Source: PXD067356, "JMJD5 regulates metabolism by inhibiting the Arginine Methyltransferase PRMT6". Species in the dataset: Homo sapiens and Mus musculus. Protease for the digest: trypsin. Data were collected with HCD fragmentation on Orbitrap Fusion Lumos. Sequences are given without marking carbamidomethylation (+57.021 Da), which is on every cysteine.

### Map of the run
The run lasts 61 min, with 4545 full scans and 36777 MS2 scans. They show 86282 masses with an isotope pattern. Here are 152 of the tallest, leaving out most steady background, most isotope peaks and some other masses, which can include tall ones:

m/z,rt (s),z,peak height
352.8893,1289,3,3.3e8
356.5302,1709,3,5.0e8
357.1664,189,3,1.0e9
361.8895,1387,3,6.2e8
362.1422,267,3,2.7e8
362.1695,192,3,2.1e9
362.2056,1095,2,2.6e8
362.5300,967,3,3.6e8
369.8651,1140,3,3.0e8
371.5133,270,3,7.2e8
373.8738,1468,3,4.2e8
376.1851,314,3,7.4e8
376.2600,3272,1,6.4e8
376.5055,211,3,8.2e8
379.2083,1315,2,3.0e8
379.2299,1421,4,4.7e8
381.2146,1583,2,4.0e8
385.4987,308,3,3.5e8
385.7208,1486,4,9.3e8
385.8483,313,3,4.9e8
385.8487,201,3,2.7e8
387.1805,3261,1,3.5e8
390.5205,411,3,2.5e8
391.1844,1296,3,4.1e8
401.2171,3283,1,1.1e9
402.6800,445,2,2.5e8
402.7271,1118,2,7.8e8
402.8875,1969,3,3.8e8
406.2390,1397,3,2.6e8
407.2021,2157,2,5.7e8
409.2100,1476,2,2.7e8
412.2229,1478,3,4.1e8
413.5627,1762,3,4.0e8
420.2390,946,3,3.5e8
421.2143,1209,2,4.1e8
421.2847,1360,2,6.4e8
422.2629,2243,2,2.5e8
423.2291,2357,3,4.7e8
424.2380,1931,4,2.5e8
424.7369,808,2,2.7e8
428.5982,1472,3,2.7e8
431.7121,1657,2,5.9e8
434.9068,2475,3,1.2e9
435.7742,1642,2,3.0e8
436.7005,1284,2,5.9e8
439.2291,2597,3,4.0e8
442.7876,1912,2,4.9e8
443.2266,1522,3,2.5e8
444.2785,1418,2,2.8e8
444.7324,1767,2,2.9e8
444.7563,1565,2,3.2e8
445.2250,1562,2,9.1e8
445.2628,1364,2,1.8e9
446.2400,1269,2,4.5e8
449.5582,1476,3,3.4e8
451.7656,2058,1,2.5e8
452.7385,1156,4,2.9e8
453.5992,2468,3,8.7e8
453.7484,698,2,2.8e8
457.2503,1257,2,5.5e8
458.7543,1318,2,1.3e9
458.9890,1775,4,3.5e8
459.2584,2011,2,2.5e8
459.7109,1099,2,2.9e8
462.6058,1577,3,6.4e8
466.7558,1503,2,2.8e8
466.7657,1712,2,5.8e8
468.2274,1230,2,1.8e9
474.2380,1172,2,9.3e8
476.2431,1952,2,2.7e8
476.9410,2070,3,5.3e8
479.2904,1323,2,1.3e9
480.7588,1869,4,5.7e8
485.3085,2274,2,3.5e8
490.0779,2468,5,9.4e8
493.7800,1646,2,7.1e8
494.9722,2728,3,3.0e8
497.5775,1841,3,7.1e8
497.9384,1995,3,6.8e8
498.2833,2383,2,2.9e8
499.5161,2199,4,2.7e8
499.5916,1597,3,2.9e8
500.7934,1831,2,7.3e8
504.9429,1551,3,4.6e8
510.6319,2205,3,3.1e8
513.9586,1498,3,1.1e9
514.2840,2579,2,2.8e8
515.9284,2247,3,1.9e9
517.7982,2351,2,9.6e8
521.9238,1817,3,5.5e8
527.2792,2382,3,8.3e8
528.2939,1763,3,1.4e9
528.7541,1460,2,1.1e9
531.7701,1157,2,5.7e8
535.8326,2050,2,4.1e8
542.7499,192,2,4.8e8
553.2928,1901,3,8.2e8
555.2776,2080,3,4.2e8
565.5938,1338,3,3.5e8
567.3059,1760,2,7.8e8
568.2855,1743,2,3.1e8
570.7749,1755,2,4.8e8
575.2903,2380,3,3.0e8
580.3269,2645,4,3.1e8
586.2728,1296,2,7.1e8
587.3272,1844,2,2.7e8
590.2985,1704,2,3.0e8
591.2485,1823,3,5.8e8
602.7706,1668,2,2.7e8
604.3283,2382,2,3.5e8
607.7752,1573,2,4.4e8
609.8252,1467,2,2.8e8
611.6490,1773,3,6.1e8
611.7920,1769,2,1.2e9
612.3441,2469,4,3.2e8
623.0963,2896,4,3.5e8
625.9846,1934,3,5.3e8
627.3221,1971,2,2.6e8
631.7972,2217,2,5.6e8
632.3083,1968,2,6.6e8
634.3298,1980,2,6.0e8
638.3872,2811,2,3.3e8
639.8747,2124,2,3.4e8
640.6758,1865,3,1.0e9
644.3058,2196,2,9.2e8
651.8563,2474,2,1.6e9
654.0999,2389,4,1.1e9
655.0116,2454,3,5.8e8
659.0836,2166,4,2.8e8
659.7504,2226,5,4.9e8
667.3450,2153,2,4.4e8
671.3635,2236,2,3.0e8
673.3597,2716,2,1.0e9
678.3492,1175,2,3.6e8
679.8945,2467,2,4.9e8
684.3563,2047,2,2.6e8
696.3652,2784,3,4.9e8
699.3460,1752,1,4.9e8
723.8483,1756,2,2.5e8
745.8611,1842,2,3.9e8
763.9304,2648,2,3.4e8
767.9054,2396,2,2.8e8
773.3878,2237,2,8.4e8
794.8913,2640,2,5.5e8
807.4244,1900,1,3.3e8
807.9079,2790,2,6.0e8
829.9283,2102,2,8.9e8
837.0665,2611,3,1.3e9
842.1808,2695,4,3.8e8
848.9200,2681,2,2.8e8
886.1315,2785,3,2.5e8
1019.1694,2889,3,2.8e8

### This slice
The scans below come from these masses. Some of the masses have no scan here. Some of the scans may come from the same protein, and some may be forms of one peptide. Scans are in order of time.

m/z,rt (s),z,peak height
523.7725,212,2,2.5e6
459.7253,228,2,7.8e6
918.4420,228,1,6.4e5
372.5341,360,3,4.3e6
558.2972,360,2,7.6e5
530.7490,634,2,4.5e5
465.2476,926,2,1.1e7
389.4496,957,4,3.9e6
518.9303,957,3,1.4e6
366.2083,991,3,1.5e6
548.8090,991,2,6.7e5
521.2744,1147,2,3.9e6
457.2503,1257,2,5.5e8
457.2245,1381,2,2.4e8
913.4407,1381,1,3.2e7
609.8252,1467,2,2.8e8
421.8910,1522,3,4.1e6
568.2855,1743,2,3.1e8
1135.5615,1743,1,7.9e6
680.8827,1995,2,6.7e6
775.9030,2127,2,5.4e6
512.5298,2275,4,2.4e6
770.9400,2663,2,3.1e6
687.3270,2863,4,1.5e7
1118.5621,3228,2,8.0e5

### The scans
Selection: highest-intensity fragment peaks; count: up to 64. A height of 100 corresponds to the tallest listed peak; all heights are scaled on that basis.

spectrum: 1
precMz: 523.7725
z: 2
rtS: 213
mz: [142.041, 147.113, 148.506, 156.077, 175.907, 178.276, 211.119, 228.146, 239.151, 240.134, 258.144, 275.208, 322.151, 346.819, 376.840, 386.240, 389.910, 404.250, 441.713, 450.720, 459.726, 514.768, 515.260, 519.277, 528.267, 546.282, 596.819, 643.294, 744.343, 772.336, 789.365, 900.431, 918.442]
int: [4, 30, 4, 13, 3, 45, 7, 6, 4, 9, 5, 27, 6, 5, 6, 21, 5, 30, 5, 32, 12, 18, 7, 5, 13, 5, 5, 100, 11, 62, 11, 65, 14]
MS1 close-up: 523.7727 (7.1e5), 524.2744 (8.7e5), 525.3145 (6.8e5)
Ion assignments: 147.113 -> y1+; 211.119 -> b2-NH3+; 228.146 -> b2+; 240.134 -> int EK-H2O; 258.144 -> int EK; 275.208 -> y2+; 322.151 -> b5++; 386.240 -> y3-H2O+; 404.250 -> y3+; 441.713 -> b7-H2O++; 450.720 -> b7++; 514.768 -> p-H2O++; 515.260 -> p-NH3++; 519.277 -> y4+; 528.267 -> b4+; 643.294 -> b5+; 744.343 -> a6+; 772.336 -> b6+; 900.431 -> b7+
Potential peptides:
  ARYHDEKK (99%)
Protein: Pre-mRNA-processing factor 40 homolog A (PRPF40A, O75400)

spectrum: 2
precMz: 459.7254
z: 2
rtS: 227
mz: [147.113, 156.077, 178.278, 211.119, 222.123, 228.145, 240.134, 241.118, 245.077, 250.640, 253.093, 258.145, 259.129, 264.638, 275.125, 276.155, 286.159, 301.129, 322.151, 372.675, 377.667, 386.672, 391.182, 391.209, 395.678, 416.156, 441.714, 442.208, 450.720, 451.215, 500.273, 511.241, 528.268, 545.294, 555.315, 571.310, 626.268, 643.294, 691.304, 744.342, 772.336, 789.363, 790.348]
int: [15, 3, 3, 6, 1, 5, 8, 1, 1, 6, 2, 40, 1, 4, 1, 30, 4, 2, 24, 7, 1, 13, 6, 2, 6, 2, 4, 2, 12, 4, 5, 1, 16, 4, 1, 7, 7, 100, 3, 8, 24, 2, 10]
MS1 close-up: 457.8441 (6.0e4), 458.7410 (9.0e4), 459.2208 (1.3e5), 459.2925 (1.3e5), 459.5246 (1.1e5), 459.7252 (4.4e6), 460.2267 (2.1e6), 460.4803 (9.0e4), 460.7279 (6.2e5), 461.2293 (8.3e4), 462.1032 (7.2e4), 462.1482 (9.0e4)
Compared with scan 1, the neutral mass is about 128.09 Da lighter. Recurring here: scan 1's b2+, b4+, b5+, b5++, b6+ and y1+. Moved by the same mass, divided by the ion's charge: scan 1's b7++ to 386.672 (b6++ here), y3+ to 276.155 (y2+ here), y4+ to 391.182 (y3+ here).
Ion assignments: 147.113 -> y1+; 211.119 -> b2-NH3+; 228.145 -> b2+; 245.077 -> int DE; 253.093 -> int HD; 258.145 -> y2-H2O+; 259.129 -> y2-NH3+; 264.638 -> b4++; 276.155 -> y2+; 301.129 -> int YH; 322.151 -> b5++; 377.667 -> b6-H2O++; 386.672 -> b6++; 391.182 -> y3+; 391.209 -> b3+; 416.156 -> int YHD; 450.720 -> p-H2O++; 451.215 -> p-NH3++; 500.273 -> a4+; 511.241 -> b4-NH3+; 528.268 -> b4+; 626.268 -> b5-NH3+; 643.294 -> b5+; 691.304 -> y5+; 744.342 -> a6+; 772.336 -> b6+
Potential peptides:
  ARYHDEK (98%)
Protein: Pre-mRNA-processing factor 40 homolog A (PRPF40A, O75400)

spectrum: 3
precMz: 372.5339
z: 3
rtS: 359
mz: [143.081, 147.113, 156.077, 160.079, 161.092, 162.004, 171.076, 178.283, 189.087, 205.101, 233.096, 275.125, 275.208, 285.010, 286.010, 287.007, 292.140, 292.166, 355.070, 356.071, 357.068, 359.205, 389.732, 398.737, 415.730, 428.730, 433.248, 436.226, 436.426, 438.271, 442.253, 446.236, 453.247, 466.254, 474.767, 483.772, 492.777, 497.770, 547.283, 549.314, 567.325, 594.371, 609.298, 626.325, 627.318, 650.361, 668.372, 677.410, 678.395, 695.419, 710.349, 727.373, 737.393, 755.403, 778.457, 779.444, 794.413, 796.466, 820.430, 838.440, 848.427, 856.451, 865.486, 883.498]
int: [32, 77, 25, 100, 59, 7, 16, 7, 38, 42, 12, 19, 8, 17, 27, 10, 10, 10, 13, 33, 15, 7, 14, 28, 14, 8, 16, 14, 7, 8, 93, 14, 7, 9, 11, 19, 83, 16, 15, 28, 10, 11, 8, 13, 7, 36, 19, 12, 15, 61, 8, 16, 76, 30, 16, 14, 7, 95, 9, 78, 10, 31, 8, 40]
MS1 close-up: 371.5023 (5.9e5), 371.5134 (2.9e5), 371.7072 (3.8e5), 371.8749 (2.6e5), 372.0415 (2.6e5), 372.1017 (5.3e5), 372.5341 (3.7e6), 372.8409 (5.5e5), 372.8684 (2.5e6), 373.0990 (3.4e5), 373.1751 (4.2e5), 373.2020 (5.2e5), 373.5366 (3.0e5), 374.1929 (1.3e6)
Ion assignments: 147.113 -> y1+; 161.092 -> int TS-CO; 171.076 -> int TS-H2O; 189.087 -> int TS; 205.101 -> a2+; 233.096 -> b2+; 275.208 -> y2+; 292.166 -> int YK; 359.205 -> int TTR; 389.732 -> y6-H2O++; 398.737 -> y6++; 433.248 -> y7-H2O++; 438.271 -> y3+; 442.253 -> y7++; 446.236 -> int STTR; 483.772 -> y8-H2O++; 492.777 -> y8++; 549.314 -> int TRYK; 594.371 -> y4+; 677.410 -> y5-H2O+; 678.395 -> y5-NH3+; 695.419 -> y5+; 778.457 -> y6-H2O+; 779.444 -> y6-NH3+; 796.466 -> y6+; 865.486 -> y7-H2O+; 883.498 -> y7+
Potential peptides:
  MTSTTRYKK (99%)
Protein: Pre-mRNA-processing factor 40 homolog A (PRPF40A, O75400)

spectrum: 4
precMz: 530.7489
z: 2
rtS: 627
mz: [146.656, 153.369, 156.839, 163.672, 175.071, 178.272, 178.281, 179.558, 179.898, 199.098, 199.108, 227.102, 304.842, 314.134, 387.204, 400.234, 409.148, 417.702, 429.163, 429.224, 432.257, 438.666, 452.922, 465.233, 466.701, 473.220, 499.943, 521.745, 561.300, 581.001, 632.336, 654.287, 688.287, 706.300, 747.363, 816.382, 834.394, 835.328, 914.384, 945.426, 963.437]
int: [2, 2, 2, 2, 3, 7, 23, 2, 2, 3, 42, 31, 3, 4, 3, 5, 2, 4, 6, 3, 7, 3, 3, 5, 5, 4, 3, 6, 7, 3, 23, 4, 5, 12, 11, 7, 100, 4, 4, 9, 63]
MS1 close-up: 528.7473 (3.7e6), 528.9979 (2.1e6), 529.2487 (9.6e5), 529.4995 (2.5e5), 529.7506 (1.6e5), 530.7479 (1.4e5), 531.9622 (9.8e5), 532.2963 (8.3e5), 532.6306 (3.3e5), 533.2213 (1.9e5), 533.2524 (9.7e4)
Ion assignments: 199.108 -> a2+; 227.102 -> b2+; 314.134 -> b3+; 417.702 -> y7++; 429.163 -> b4+; 432.257 -> y3+; 473.220 -> y8-H2O++; 521.745 -> p-H2O++; 561.300 -> y4+; 632.336 -> y5+; 747.363 -> y6+; 816.382 -> y7-H2O+; 834.394 -> y7+; 914.384 -> b8+; 945.426 -> y8-H2O+; 963.437 -> y8+
Potential peptides:
  PESDAEREK (99%)
Protein: Pre-mRNA-processing factor 40 homolog A (PRPF40A, O75400)

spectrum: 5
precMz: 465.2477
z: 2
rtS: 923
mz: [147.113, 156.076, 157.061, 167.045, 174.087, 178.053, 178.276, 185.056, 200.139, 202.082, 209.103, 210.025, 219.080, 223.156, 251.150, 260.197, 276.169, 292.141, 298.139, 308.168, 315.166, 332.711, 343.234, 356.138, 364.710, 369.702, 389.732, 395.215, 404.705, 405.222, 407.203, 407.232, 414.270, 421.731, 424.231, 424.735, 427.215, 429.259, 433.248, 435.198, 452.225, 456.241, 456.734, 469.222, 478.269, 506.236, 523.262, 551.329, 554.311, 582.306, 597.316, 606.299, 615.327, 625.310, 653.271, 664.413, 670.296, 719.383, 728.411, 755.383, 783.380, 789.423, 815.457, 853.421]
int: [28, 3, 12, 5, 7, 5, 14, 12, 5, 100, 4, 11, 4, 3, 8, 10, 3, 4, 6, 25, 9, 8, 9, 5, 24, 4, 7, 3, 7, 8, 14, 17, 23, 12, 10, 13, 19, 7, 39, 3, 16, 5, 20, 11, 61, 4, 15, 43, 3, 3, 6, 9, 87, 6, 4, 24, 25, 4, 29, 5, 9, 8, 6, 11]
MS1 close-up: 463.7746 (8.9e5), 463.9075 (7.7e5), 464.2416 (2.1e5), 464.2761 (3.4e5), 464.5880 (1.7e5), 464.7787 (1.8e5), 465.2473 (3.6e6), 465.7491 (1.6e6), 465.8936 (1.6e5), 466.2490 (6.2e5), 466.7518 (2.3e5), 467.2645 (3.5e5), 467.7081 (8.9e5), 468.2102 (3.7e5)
Ion assignments: 147.113 -> y1+; 174.087 -> a2+; 185.056 -> b2-NH3+; 202.082 -> b2+; 209.103 -> int HA; 219.080 -> int AM[Oxidation]; 223.156 -> int LH-CO; 251.150 -> int LH; 260.197 -> y2+; 276.169 -> y5-CH4SO++; 298.139 -> b3-NH3+; 308.168 -> y5++; 315.166 -> b3+; 332.711 -> y6-CH4SO++; 343.234 -> y3-CH4SO+; 356.138 -> int HAM[Oxidation]; 364.710 -> y6++; 389.732 -> y7-CH4SO++; 407.232 -> y3+; 414.270 -> y4-CH4SO+; 421.731 -> y7++; 424.231 -> a4+; 433.248 -> p-CH4SO++; 435.198 -> b4-NH3+; 452.225 -> b4+; 456.241 -> p-H2O++; 456.734 -> p-NH3++; 469.222 -> int LHAM[Oxidation]; 478.269 -> y4+; 506.236 -> b5-NH3+; 523.262 -> b5+; 551.329 -> y5-CH4SO+; 606.299 -> b6-CH4SO+; 615.327 -> y5+; 653.271 -> b6-NH3+; 664.413 -> y6-CH4SO+; 670.296 -> b6+; 719.383 -> b7-CH4SO+; 728.411 -> y6+; 755.383 -> a7+; 783.380 -> b7+
Potential peptides:
  SNLHAM[Oxidation]IK (99%)
Protein: Pre-mRNA-processing factor 40 homolog A (PRPF40A, O75400)

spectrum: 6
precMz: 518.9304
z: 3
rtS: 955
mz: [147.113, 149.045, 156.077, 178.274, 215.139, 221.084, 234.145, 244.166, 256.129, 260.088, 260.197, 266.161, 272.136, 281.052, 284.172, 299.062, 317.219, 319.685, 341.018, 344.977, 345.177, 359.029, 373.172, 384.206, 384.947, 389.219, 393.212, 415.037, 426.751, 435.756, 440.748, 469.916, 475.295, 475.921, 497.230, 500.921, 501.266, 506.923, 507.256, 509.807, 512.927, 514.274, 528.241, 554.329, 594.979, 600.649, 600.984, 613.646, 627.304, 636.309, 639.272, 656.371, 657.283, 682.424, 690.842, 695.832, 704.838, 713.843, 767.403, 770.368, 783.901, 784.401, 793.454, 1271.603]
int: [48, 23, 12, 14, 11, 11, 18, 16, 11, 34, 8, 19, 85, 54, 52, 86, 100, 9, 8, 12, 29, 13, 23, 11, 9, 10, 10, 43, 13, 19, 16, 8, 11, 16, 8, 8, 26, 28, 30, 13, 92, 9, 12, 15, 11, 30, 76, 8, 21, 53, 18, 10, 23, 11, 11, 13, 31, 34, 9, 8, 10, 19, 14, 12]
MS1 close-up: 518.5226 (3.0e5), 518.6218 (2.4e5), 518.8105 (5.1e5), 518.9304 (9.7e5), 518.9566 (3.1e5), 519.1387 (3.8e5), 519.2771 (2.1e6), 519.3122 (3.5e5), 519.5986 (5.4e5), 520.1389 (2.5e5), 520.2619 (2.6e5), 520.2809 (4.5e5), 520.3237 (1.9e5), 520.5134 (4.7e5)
Ion assignments: 147.113 -> y1+; 215.139 -> a2+; 266.161 -> y2-H2O+; 284.172 -> y2+; 319.685 -> b5-H2O++; 384.206 -> b6-H2O++; 393.212 -> b6++; 440.748 -> b7-H2O++; 512.927 -> p-H2O+++; 514.274 -> b8++; 528.241 -> y4+; 627.304 -> b10-H2O++; 636.309 -> b10++; 639.272 -> y5-H2O+; 656.371 -> b5+; 657.283 -> y5+; 695.832 -> b11-H2O++; 704.838 -> b11++; 767.403 -> b6-H2O+; 770.368 -> y6+; 1271.603 -> b10+
Potential peptides:
  EIRKEELEEDHK (99%)
Protein: HMG box transcription factor BBX (BBX, Q8WY36)
Likely also present: SPAVKPAAAPK/2 at m/z 518.81, with 244.166 -> y2+; 256.129 -> b3+; 554.329 -> y6+; 682.424 -> y7+; 793.454 -> b9+

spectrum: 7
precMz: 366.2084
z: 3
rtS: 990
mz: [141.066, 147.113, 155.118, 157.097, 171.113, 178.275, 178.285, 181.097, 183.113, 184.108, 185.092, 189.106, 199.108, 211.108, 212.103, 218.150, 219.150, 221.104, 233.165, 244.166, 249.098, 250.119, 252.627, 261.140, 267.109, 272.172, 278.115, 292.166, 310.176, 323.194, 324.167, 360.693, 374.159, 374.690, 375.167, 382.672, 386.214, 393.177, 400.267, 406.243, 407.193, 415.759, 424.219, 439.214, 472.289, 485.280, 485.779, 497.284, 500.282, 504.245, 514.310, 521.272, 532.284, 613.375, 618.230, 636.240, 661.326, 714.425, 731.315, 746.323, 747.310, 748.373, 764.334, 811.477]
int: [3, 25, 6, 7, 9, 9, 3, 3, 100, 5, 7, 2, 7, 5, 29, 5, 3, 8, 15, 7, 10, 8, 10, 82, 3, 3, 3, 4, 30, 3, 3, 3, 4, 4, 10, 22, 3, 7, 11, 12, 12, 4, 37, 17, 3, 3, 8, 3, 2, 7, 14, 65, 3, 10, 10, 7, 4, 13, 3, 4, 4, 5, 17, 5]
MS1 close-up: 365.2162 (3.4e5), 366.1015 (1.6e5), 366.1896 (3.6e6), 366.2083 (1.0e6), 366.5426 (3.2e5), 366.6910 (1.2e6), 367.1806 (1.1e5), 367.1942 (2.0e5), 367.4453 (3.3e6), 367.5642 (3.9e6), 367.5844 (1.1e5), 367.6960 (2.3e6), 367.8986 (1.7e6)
Ion assignments: 147.113 -> y1+; 157.097 -> a2+; 185.092 -> b2+; 400.267 -> y3+; 406.243 -> y7++; 497.284 -> y4-NH3+; 514.310 -> y4+; 613.375 -> y5+; 714.425 -> y6+; 811.477 -> y7+
Potential peptides:
  SPTPTVNPRK (90%)
Protein: HMG box transcription factor BBX (BBX, Q8WY36)

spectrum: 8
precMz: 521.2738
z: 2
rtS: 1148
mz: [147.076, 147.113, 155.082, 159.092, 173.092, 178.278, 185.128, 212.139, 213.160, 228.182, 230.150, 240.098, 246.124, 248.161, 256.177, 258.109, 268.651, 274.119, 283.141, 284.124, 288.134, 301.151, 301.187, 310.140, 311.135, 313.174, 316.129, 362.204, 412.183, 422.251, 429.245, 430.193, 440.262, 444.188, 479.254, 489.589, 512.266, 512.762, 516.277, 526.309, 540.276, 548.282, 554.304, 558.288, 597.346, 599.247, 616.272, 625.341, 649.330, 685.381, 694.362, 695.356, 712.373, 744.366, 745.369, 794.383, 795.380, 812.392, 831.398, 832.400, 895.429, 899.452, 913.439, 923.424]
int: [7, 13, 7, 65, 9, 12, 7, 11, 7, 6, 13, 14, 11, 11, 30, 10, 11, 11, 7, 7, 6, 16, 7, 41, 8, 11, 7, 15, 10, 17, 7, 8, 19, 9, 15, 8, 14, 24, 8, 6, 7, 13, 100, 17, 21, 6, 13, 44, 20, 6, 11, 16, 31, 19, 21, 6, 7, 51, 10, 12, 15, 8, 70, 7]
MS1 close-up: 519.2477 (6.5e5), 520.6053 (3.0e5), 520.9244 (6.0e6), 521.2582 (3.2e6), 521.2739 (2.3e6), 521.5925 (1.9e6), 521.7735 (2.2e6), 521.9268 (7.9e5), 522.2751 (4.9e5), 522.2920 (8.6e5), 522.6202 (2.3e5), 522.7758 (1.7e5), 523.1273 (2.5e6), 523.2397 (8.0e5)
Ion assignments: 147.113 -> y1+; 159.092 -> Imm-W; 212.139 -> b2-H2O+; 230.150 -> b2+; 248.161 -> y2+; 362.204 -> y3+; 512.266 -> p-H2O++; 512.762 -> p-NH3++; 548.282 -> y4+; 649.330 -> y5+; 794.383 -> b6+; 812.392 -> y6+; 895.429 -> b7+; 913.439 -> y7+
Potential peptides:
  KTYTWNTK (99%)
Protein: Pre-mRNA-processing factor 40 homolog A (PRPF40A, O75400)

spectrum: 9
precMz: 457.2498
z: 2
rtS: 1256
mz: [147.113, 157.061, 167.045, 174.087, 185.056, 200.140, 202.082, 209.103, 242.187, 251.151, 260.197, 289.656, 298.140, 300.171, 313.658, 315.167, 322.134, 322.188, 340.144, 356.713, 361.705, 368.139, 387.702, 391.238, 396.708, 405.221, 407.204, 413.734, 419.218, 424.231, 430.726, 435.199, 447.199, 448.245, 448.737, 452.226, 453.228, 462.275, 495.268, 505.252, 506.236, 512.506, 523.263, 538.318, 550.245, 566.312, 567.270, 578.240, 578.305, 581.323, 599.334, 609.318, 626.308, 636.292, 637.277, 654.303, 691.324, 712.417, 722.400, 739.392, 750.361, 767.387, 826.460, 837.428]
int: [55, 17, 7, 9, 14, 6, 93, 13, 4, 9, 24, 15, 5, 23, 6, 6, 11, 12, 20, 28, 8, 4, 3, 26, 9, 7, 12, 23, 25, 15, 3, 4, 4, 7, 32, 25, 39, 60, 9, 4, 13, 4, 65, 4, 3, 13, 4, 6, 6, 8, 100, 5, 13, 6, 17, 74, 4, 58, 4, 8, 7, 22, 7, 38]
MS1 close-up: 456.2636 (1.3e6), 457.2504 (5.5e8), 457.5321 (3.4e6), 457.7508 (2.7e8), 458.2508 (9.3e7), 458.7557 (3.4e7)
Relative to scan 5, the neutral mass is about 16.00 Da lighter. Recurring here: scan 5's b2+, b3+, b4+, b5+, y1+ and y2+. Moved by the same mass: that scan's b6+ to 654.303, b7+ to 767.387, y3+ to 391.238, y4+ to 462.275, y5+ to 599.334.
Ion assignments: 147.113 -> y1+; 174.087 -> a2+; 185.056 -> b2-NH3+; 202.082 -> b2+; 209.103 -> int HA; 242.187 -> y2-H2O+; 251.151 -> int LH; 260.197 -> y2+; 298.140 -> b3-NH3+; 300.171 -> y5++; 315.167 -> b3+; 322.188 -> int LHA; 340.144 -> int HAM; 356.713 -> y6++; 391.238 -> y3+; 405.221 -> y7-NH3++; 413.734 -> y7++; 424.231 -> a4+; 435.199 -> b4-NH3+; 448.245 -> p-H2O++; 448.737 -> p-NH3++; 452.226 -> b4+; 453.228 -> int LHAM; 462.275 -> y4+; 495.268 -> a5+; 505.252 -> b5-H2O+; 506.236 -> b5-NH3+; 523.263 -> b5+; 599.334 -> y5+; 626.308 -> a6+; 636.292 -> b6-H2O+; 637.277 -> b6-NH3+; 654.303 -> b6+; 712.417 -> y6+; 739.392 -> a7+; 750.361 -> b7-NH3+; 767.387 -> b7+; 826.460 -> y7+
Potential peptides:
  SNLHAMIK (99%)
Protein: Pre-mRNA-processing factor 40 homolog A (PRPF40A, O75400)

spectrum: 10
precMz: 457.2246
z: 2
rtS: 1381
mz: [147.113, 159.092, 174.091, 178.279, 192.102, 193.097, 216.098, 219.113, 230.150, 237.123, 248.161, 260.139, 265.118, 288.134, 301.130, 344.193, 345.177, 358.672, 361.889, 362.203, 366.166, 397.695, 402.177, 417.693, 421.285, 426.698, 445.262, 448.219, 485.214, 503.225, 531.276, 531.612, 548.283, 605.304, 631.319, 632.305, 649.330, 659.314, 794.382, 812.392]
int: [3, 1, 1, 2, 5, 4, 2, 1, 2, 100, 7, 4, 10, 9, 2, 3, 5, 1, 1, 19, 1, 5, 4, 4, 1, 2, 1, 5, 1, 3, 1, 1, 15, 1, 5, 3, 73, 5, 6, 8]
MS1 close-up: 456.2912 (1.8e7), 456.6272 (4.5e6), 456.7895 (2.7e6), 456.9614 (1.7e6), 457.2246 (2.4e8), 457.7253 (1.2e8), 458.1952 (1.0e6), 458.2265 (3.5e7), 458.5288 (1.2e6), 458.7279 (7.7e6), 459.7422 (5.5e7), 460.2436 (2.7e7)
Against scan 8, the neutral mass is about 128.10 Da lighter. Shared peaks include scan 8's y1+, y2+, y3+, y4+, y5+ and y6+.
Ion assignments: 147.113 -> y1+; 159.092 -> Imm-W; 216.098 -> int NT; 230.150 -> y2-H2O+; 237.123 -> a2+; 248.161 -> y2+; 260.139 -> int TW-CO; 265.118 -> b2+; 288.134 -> int TW; 301.130 -> int WN; 344.193 -> y3-H2O+; 345.177 -> y3-NH3+; 362.203 -> y3+; 366.166 -> b3+; 397.695 -> y6-H2O++; 402.177 -> int TWN; 448.219 -> p-H2O++; 503.225 -> int TWNT; 548.283 -> y4+; 631.319 -> y5-H2O+; 632.305 -> y5-NH3+; 649.330 -> y5+; 794.382 -> y6-H2O+; 812.392 -> y6+
Potential peptides:
  TYTWNTK (99%)
Protein: Pre-mRNA-processing factor 40 homolog A (PRPF40A, O75400)

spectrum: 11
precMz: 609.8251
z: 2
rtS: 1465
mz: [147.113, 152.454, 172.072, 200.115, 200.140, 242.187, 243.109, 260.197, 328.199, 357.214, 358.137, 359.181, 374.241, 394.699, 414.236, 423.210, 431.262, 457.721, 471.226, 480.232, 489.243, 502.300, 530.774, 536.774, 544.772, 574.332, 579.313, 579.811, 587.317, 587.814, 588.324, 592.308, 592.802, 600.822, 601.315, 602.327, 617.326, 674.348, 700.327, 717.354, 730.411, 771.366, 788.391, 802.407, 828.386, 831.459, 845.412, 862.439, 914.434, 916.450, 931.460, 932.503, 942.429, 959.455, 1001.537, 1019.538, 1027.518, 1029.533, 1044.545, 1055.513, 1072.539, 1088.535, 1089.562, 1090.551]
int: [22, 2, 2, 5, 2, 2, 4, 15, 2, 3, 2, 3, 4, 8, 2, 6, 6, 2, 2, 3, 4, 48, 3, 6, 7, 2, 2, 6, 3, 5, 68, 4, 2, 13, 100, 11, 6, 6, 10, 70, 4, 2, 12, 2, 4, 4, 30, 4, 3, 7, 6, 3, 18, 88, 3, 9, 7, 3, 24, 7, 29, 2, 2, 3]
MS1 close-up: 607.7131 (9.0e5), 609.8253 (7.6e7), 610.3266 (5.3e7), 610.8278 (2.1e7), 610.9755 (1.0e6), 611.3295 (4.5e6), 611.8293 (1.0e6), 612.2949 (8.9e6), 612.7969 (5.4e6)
Ion assignments: 147.113 -> y1+; 172.072 -> int GN; 200.115 -> b1+; 242.187 -> y2-H2O+; 243.109 -> int AGN; 260.197 -> y2+; 357.214 -> y3-NH3+; 358.137 -> int DAGN; 359.181 -> b6++; 374.241 -> y3+; 394.699 -> b7++; 414.236 -> y4-NH3+; 423.210 -> b8++; 431.262 -> y4+; 480.232 -> b9++; 489.243 -> b4+; 502.300 -> y5+; 536.774 -> b10++; 574.332 -> a5+; 600.822 -> p-H2O++; 601.315 -> p-NH3++; 602.327 -> b5+; 617.326 -> y6+; 700.327 -> b6-NH3+; 717.354 -> b6+; 730.411 -> y7+; 771.366 -> b7-NH3+; 788.391 -> b7+; 828.386 -> b8-NH3+; 831.459 -> y8+; 845.412 -> b8+; 931.460 -> a9+; 932.503 -> y9+; 942.429 -> b9-NH3+; 959.455 -> b9+; 1001.537 -> y10-H2O+; 1019.538 -> y10+; 1044.545 -> a10+; 1055.513 -> b10-NH3+; 1072.539 -> b10+
Potential peptides:
  [Carbamyl]-RSTTLDAGNIK (75%)
  something else (25%)
Protein: Pre-mRNA-processing factor 40 homolog A (PRPF40A, O75400), if the peptide is right

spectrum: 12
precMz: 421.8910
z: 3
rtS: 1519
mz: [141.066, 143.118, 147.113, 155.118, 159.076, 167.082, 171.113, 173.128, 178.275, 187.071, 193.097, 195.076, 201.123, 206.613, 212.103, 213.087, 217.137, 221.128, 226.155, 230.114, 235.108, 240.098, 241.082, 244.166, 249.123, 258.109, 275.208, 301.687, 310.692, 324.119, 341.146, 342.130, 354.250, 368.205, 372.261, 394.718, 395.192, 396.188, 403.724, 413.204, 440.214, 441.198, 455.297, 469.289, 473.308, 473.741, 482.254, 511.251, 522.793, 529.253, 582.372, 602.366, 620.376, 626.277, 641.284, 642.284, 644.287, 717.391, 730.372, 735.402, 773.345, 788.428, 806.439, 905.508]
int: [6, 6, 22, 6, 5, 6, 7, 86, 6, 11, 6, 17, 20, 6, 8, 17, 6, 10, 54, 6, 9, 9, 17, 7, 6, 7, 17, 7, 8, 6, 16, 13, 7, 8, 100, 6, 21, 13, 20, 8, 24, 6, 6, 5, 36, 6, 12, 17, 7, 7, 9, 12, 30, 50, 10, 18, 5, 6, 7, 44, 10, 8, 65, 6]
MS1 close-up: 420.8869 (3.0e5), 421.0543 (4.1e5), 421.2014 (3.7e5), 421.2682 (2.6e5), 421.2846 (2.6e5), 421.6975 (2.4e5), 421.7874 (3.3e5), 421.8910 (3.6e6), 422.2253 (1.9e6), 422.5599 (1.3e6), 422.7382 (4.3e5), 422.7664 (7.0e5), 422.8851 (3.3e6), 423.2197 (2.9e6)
Ion assignments: 143.118 -> int VA-CO; 147.113 -> y1+; 159.076 -> int AD-CO; 171.113 -> int VA; 173.128 -> int TV-CO; 187.071 -> int AD; 201.123 -> int TV; 221.128 -> int FT-CO; 226.155 -> int PK; 230.114 -> a2+; 240.098 -> b2-H2O+; 241.082 -> b2-NH3+; 249.123 -> int FT; 258.109 -> b2+; 275.208 -> y2+; 301.687 -> y5-H2O++; 310.692 -> y5++; 341.146 -> b3-H2O+; 342.130 -> b3-NH3+; 354.250 -> y3-H2O+; 368.205 -> y6++; 372.261 -> y3+; 394.718 -> y7-H2O++; 403.724 -> y7++; 440.214 -> b4-H2O+; 441.198 -> b4-NH3+; 455.297 -> y4-H2O+; 473.308 -> y4+; 511.251 -> b5-H2O+; 602.366 -> y5-H2O+; 620.376 -> y5+; 626.277 -> b6-H2O+; 644.287 -> b6+; 717.391 -> y6-H2O+; 735.402 -> y6+; 773.345 -> b7-H2O+; 788.428 -> y7-H2O+; 806.439 -> y7+; 905.508 -> y8+
Potential peptides:
  QETVADFTPKK (99%)
Protein: Pre-mRNA-processing factor 40 homolog A (PRPF40A, O75400)

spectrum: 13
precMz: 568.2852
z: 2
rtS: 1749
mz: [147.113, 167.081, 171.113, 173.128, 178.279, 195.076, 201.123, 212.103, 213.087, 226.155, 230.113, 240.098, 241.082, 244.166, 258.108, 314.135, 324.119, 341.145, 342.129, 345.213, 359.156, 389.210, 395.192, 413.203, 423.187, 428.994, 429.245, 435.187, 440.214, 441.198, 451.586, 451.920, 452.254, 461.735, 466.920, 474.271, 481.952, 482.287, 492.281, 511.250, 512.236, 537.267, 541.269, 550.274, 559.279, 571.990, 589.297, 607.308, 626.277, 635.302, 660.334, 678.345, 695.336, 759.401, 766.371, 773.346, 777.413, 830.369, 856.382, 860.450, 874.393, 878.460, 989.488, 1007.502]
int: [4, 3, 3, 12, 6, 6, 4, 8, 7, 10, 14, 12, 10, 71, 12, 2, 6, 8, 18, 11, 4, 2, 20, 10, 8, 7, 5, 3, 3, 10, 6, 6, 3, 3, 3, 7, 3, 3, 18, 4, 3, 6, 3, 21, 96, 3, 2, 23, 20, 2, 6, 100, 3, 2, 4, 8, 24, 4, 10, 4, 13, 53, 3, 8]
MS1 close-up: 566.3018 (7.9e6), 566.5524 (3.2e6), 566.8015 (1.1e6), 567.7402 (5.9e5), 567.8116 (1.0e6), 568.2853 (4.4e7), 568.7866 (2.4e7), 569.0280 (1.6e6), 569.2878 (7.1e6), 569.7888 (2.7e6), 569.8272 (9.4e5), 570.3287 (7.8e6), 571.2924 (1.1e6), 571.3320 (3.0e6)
Relative to scan 12, the neutral mass is about 128.10 Da lighter. Recurring here: that scan's b2+ and y1+. Moved by the same mass: that scan's y3+ to 244.166 (y2+ here), y4+ to 345.213 (y3+ here), y5+ to 492.281 (y4+ here), y6+ to 607.308 (y5+ here), y7+ to 678.345 (y6+ here).
Ion assignments: 147.113 -> y1+; 171.113 -> int VA; 173.128 -> int TV-CO; 201.123 -> int TV; 226.155 -> y2-H2O+; 230.113 -> a2+; 240.098 -> b2-H2O+; 241.082 -> b2-NH3+; 244.166 -> y2+; 258.108 -> b2+; 341.145 -> b3-H2O+; 342.129 -> b3-NH3+; 345.213 -> y3+; 359.156 -> b3+; 389.210 -> y7++; 435.187 -> int ADFT; 440.214 -> b4-H2O+; 441.198 -> b4-NH3+; 474.271 -> y4-H2O+; 492.281 -> y4+; 511.250 -> b5-H2O+; 512.236 -> b5-NH3+; 559.279 -> p-H2O++; 589.297 -> y5-H2O+; 607.308 -> y5+; 626.277 -> b6-H2O+; 660.334 -> y6-H2O+; 678.345 -> y6+; 759.401 -> y7-H2O+; 773.346 -> b7-H2O+; 777.413 -> y7+; 860.450 -> y8-H2O+; 874.393 -> b8-H2O+; 878.460 -> y8+; 989.488 -> y9-H2O+; 1007.502 -> y9+
Potential peptides:
  QETVADFTPK (99%)
Protein: Pre-mRNA-processing factor 40 homolog A (PRPF40A, O75400)

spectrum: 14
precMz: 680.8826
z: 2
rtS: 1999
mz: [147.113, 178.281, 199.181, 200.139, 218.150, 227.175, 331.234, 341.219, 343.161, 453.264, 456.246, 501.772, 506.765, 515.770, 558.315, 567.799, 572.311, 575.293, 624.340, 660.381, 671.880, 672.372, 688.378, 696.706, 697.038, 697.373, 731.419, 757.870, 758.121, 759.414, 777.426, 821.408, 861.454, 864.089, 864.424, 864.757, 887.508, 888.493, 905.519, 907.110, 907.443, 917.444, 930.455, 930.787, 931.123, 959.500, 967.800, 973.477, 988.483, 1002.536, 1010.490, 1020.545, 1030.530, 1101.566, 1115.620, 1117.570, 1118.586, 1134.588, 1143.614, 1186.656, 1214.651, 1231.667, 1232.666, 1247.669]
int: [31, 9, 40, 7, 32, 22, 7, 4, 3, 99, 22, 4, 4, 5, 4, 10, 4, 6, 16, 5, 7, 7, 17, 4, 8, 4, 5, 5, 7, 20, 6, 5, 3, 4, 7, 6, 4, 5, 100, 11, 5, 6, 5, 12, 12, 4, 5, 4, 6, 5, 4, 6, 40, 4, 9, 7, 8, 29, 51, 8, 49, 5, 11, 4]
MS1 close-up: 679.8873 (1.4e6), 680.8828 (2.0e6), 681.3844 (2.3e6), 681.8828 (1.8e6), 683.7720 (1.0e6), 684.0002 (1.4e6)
Ion assignments: 147.113 -> y1+; 199.181 -> a2+; 200.139 -> y2-H2O+; 218.150 -> y2+; 227.175 -> b2+; 331.234 -> y3+; 341.219 -> b3+; 343.161 -> int IND; 453.264 -> y8++; 456.246 -> b4+; 501.772 -> y9-H2O++; 506.765 -> b9-H2O++; 515.770 -> b9++; 567.799 -> y10++; 572.311 -> b10++; 575.293 -> int PRYSA; 624.340 -> y11++; 671.880 -> p-H2O++; 672.372 -> p-NH3++; 688.378 -> int PRYSAL; 887.508 -> y8-H2O+; 888.493 -> y8-NH3+; 905.519 -> y8+; 959.500 -> b8+; 1002.536 -> y9-H2O+; 1020.545 -> y9+; 1030.530 -> b9+; 1115.620 -> a10+; 1117.570 -> y10-NH3+; 1134.588 -> y10+; 1143.614 -> b10+; 1186.656 -> a11+; 1214.651 -> b11+; 1247.669 -> y11+
Potential peptides:
  IINDPRYSALAK (99%)
Protein: Pre-mRNA-processing factor 40 homolog A (PRPF40A, O75400)

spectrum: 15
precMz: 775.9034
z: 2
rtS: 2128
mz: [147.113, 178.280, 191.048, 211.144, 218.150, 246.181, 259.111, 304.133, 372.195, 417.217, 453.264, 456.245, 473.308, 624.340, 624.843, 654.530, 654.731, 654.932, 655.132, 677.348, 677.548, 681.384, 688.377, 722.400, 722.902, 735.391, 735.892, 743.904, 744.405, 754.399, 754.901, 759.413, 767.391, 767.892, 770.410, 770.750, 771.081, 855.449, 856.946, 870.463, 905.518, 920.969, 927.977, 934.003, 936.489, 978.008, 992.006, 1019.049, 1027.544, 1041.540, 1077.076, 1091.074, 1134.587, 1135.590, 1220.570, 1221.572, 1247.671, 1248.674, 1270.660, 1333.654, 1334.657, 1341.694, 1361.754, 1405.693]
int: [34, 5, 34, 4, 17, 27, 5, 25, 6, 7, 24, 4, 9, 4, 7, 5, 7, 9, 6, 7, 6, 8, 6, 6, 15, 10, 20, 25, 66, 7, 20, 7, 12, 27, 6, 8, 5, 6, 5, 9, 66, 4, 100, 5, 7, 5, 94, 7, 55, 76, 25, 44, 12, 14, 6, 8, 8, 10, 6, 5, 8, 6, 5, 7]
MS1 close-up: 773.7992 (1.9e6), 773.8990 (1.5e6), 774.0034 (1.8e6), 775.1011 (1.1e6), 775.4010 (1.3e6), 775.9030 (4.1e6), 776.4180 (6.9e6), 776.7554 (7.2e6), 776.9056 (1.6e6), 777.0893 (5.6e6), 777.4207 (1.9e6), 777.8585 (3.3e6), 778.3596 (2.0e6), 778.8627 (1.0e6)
Relative to scan 14, the neutral mass is about 190.04 Da heavier. Recurring here: that scan's y1+, y2+, y8+, y8++, y10+, y11+ and y11++. Shifted by that mass: scan 14's b2+ to 417.217 (b3+ here), b9+ to 1220.570 (b10+ here), b10+ to 1333.654 (b11+ here).
Ion assignments: 147.113 -> y1+; 191.048 -> b1+; 218.150 -> y2+; 304.133 -> b2+; 417.217 -> b3+; 453.264 -> y8++; 456.245 -> int IIND; 624.340 -> y11++; 624.843 -> y11++ isotope; 688.377 -> int PRYSAL; 743.904 -> p-CH4SO++; 767.391 -> p-NH3++; 905.518 -> y8+; 1134.587 -> y10+; 1135.590 -> y10+ isotope; 1220.570 -> b10+; 1221.572 -> b10+ isotope; 1247.671 -> y11+; 1248.674 -> y11+ isotope; 1333.654 -> b11+; 1334.657 -> b11+ isotope
Potential peptides:
  [Carbamyl]-M[Oxidation]IINDPRYSALAK (90%)
Protein: Pre-mRNA-processing factor 40 homolog A (PRPF40A, O75400)

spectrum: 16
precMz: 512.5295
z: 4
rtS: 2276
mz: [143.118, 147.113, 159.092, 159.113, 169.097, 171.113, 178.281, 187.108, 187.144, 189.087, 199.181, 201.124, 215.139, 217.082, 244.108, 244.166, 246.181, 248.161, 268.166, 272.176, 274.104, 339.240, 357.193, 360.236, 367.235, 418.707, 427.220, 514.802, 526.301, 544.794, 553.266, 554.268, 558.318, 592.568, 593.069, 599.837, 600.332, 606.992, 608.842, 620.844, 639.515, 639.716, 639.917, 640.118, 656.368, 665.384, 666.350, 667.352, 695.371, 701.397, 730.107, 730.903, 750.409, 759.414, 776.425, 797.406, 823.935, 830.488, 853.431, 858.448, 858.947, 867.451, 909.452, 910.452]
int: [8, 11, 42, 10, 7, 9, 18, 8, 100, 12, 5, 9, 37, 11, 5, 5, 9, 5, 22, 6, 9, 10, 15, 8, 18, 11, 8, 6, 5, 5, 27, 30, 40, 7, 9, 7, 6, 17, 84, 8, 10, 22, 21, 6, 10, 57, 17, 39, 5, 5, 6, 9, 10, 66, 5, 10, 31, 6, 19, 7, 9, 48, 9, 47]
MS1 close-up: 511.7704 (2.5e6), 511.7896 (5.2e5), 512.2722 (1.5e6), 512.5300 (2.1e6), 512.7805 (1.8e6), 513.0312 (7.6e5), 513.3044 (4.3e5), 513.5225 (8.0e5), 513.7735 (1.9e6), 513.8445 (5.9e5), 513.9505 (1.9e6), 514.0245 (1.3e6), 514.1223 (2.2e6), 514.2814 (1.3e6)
Ion assignments: 147.113 -> y1+; 159.092 -> y4+++; 187.108 -> y2-NH3+; 187.144 -> a2+; 189.087 -> int TS; 201.124 -> int SL; 215.139 -> b2+; 217.082 -> int SE; 274.104 -> int SEG; 360.236 -> y3+; 514.802 -> y9++; 558.318 -> y10++; 599.837 -> y11-H2O++; 600.332 -> y11-NH3++; 608.842 -> y11++; 665.384 -> y12++; 730.903 -> y13++; 750.409 -> y14-H2O++; 759.414 -> y7+; 823.935 -> y15++; 858.448 -> y16-H2O++; 858.947 -> y16-H2O++ isotope; 867.451 -> y16++
Potential peptides:
  TLVSEGMLTSLRANVDRGK (99%)
Protein: HMG box transcription factor BBX (BBX, Q8WY36)
Likely also present: LGWLSSMTK/2 at m/z 511.77, with 171.113 -> b2+; 248.161 -> y2+; 357.193 -> b3+; 553.266 -> y5+; 666.350 -> y6+; 909.452 -> y8+

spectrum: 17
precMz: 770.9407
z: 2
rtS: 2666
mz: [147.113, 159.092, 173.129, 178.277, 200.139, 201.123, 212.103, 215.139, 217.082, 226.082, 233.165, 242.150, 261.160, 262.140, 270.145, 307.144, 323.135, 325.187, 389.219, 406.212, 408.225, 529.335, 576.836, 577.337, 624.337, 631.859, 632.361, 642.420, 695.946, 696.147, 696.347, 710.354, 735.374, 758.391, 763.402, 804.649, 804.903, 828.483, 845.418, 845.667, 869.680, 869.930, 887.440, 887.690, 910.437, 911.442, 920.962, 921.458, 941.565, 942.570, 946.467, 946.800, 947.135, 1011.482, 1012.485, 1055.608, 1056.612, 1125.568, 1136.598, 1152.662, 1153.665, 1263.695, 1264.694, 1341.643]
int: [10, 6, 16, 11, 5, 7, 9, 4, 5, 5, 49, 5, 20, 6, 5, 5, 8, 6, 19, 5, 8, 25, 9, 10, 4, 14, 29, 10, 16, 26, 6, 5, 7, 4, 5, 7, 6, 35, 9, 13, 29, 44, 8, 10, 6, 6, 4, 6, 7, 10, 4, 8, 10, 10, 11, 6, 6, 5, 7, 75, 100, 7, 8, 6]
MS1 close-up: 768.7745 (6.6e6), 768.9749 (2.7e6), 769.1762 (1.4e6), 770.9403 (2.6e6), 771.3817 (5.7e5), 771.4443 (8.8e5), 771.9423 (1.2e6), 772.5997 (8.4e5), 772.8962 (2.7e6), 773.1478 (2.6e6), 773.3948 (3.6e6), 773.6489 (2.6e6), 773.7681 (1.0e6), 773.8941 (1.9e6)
Ion assignments: 147.113 -> y1+; 233.165 -> a2+; 261.160 -> b2+; 270.145 -> int PTA; 325.187 -> int PNI; 389.219 -> b3+; 529.335 -> y5+; 576.836 -> y11++; 577.337 -> y11++ isotope; 624.337 -> int PNIGEL; 631.859 -> y12-H2O++; 642.420 -> y6+; 828.483 -> y8+; 941.565 -> y9+; 1055.608 -> y10+; 1056.612 -> y10+ isotope; 1152.662 -> y11+; 1153.665 -> y11+ isotope
Potential peptides:
  FIQPNIGELPTALK (98%)
Protein: Cytoskeleton-associated protein 5 (CKAP5, Q14008)

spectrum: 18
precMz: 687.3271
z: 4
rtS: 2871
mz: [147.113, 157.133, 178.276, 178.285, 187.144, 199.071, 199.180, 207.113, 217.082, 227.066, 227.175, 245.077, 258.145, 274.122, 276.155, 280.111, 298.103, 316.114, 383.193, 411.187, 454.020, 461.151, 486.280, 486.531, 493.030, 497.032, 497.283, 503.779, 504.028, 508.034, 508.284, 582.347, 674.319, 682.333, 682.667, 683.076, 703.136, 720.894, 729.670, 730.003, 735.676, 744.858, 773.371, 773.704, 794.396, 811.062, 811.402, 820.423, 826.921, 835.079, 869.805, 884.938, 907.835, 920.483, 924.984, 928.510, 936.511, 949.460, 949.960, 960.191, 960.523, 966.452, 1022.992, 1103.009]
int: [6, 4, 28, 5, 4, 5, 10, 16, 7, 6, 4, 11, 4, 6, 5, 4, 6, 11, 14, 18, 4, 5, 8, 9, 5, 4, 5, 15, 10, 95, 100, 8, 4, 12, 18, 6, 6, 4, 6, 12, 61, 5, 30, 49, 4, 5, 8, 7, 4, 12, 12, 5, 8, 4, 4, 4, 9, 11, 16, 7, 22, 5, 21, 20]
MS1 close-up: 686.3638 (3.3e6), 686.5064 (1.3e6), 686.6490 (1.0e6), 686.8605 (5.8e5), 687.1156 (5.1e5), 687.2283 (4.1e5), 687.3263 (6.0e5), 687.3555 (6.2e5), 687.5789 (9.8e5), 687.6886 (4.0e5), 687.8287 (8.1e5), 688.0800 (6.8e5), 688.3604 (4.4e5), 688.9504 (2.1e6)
Ion assignments: 147.113 -> y1+; 217.082 -> a2+; 227.066 -> b2-H2O+; 245.077 -> b2+; 258.145 -> y2-H2O+; 276.155 -> y2+; 298.103 -> b3-H2O+; 316.114 -> b3+; 411.187 -> b4-H2O+; 682.333 -> y16+++; 682.667 -> y16+++ isotope; 683.076 -> p-NH3++++; 735.676 -> y17+++; 773.371 -> y18+++; 773.704 -> y18+++ isotope; 811.062 -> y19+++; 811.402 -> y19+++ isotope; 820.423 -> y13++; 884.938 -> y14++; 949.460 -> y15++; 949.960 -> y15++ isotope; 1022.992 -> y16++; 1103.009 -> y17++
Potential peptides:
  EDALICFEEHIRALEKEEEEEK (90%)
Protein: Pre-mRNA-processing factor 40 homolog A (PRPF40A, O75400)

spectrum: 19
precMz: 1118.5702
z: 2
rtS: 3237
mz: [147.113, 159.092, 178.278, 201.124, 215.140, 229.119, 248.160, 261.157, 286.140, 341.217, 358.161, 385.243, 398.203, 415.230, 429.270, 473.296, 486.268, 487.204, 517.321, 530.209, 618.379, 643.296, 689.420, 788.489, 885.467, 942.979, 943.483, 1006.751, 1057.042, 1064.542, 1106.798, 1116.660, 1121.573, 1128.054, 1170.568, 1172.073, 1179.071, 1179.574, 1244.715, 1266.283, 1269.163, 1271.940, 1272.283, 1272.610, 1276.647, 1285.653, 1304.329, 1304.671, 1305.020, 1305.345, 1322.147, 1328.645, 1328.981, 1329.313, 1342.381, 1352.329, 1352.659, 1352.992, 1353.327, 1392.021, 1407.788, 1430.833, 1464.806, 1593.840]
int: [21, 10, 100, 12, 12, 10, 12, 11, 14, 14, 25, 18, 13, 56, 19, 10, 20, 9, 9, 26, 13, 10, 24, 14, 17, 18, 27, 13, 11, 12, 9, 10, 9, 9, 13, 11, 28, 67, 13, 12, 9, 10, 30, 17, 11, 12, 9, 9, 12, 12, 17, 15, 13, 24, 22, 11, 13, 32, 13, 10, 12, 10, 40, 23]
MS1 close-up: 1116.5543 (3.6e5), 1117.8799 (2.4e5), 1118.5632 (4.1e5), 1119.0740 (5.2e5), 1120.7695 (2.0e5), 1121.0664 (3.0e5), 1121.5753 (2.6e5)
Ion assignments: 147.113 -> y1+; 248.160 -> y2+; 286.140 -> b2+; 341.217 -> int IVAG; 358.161 -> int LED; 385.243 -> int TIVA; 487.204 -> int EDLE; 530.209 -> b4+; 618.379 -> y6+; 643.296 -> b5+; 689.420 -> y7+; 788.489 -> y8+; 1116.660 -> y11+; 1244.715 -> y12+; 1407.788 -> y13+; 1464.806 -> y14+; 1593.840 -> y15+
Potential peptides:
  [Carbamyl]-ELEDLEGYQNTIVAGSLITK (85%)
  something else (15%)
Protein: Pre-mRNA-processing factor 40 homolog A (PRPF40A, O75400)

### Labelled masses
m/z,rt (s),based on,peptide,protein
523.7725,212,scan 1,ARYHDEKK,PRPF40A
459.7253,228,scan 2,ARYHDEK,PRPF40A
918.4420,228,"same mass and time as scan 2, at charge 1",ARYHDEK,PRPF40A
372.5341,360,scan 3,MTSTTRYKK,PRPF40A
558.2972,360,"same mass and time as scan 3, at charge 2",MTSTTRYKK,PRPF40A
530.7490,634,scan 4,PESDAEREK,PRPF40A
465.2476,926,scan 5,SNLHAM[Oxidation]IK,PRPF40A
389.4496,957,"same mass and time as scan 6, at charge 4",EIRKEELEEDHK,BBX
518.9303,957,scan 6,EIRKEELEEDHK,BBX
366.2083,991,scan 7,SPTPTVNPRK,BBX
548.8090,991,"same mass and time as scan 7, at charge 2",SPTPTVNPRK,BBX
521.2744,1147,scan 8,KTYTWNTK,PRPF40A
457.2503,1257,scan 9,SNLHAMIK,PRPF40A
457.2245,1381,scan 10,TYTWNTK,PRPF40A
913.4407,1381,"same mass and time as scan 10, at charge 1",TYTWNTK,PRPF40A
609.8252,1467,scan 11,[Carbamyl]-RSTTLDAGNIK (uncertain),"PRPF40A, if the peptide is right"
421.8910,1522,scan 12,QETVADFTPKK,PRPF40A
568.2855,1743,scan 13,QETVADFTPK,PRPF40A
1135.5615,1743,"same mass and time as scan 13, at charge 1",QETVADFTPK,PRPF40A
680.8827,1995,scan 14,IINDPRYSALAK,PRPF40A
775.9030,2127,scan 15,[Carbamyl]-M[Oxidation]IINDPRYSALAK,PRPF40A
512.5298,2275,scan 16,TLVSEGMLTSLRANVDRGK,BBX
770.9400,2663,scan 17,FIQPNIGELPTALK,CKAP5
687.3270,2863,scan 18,EDALICFEEHIRALEKEEEEEK,PRPF40A
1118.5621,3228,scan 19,[Carbamyl]-ELEDLEGYQNTIVAGSLITK,PRPF40A

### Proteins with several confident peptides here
- Scans 1, 2, 3, 4, 5, 8, 9, 10, 12, 13, 14, 15, 18 and 19: 13 peptides of Pre-mRNA-processing factor 40 homolog A (PRPF40A, O75400). These scans cover residues 214-241, 366-376, 386-393, 421-433, 477-485, 575-596, 670-677 and 886-894 of its 957 residues. Scan 11 may belong here too.
- Scans 6, 7 and 16: 3 peptides of HMG box transcription factor BBX (BBX, Q8WY36). These scans cover residues 159-168, 391-402 and 622-640 of its 941 residues.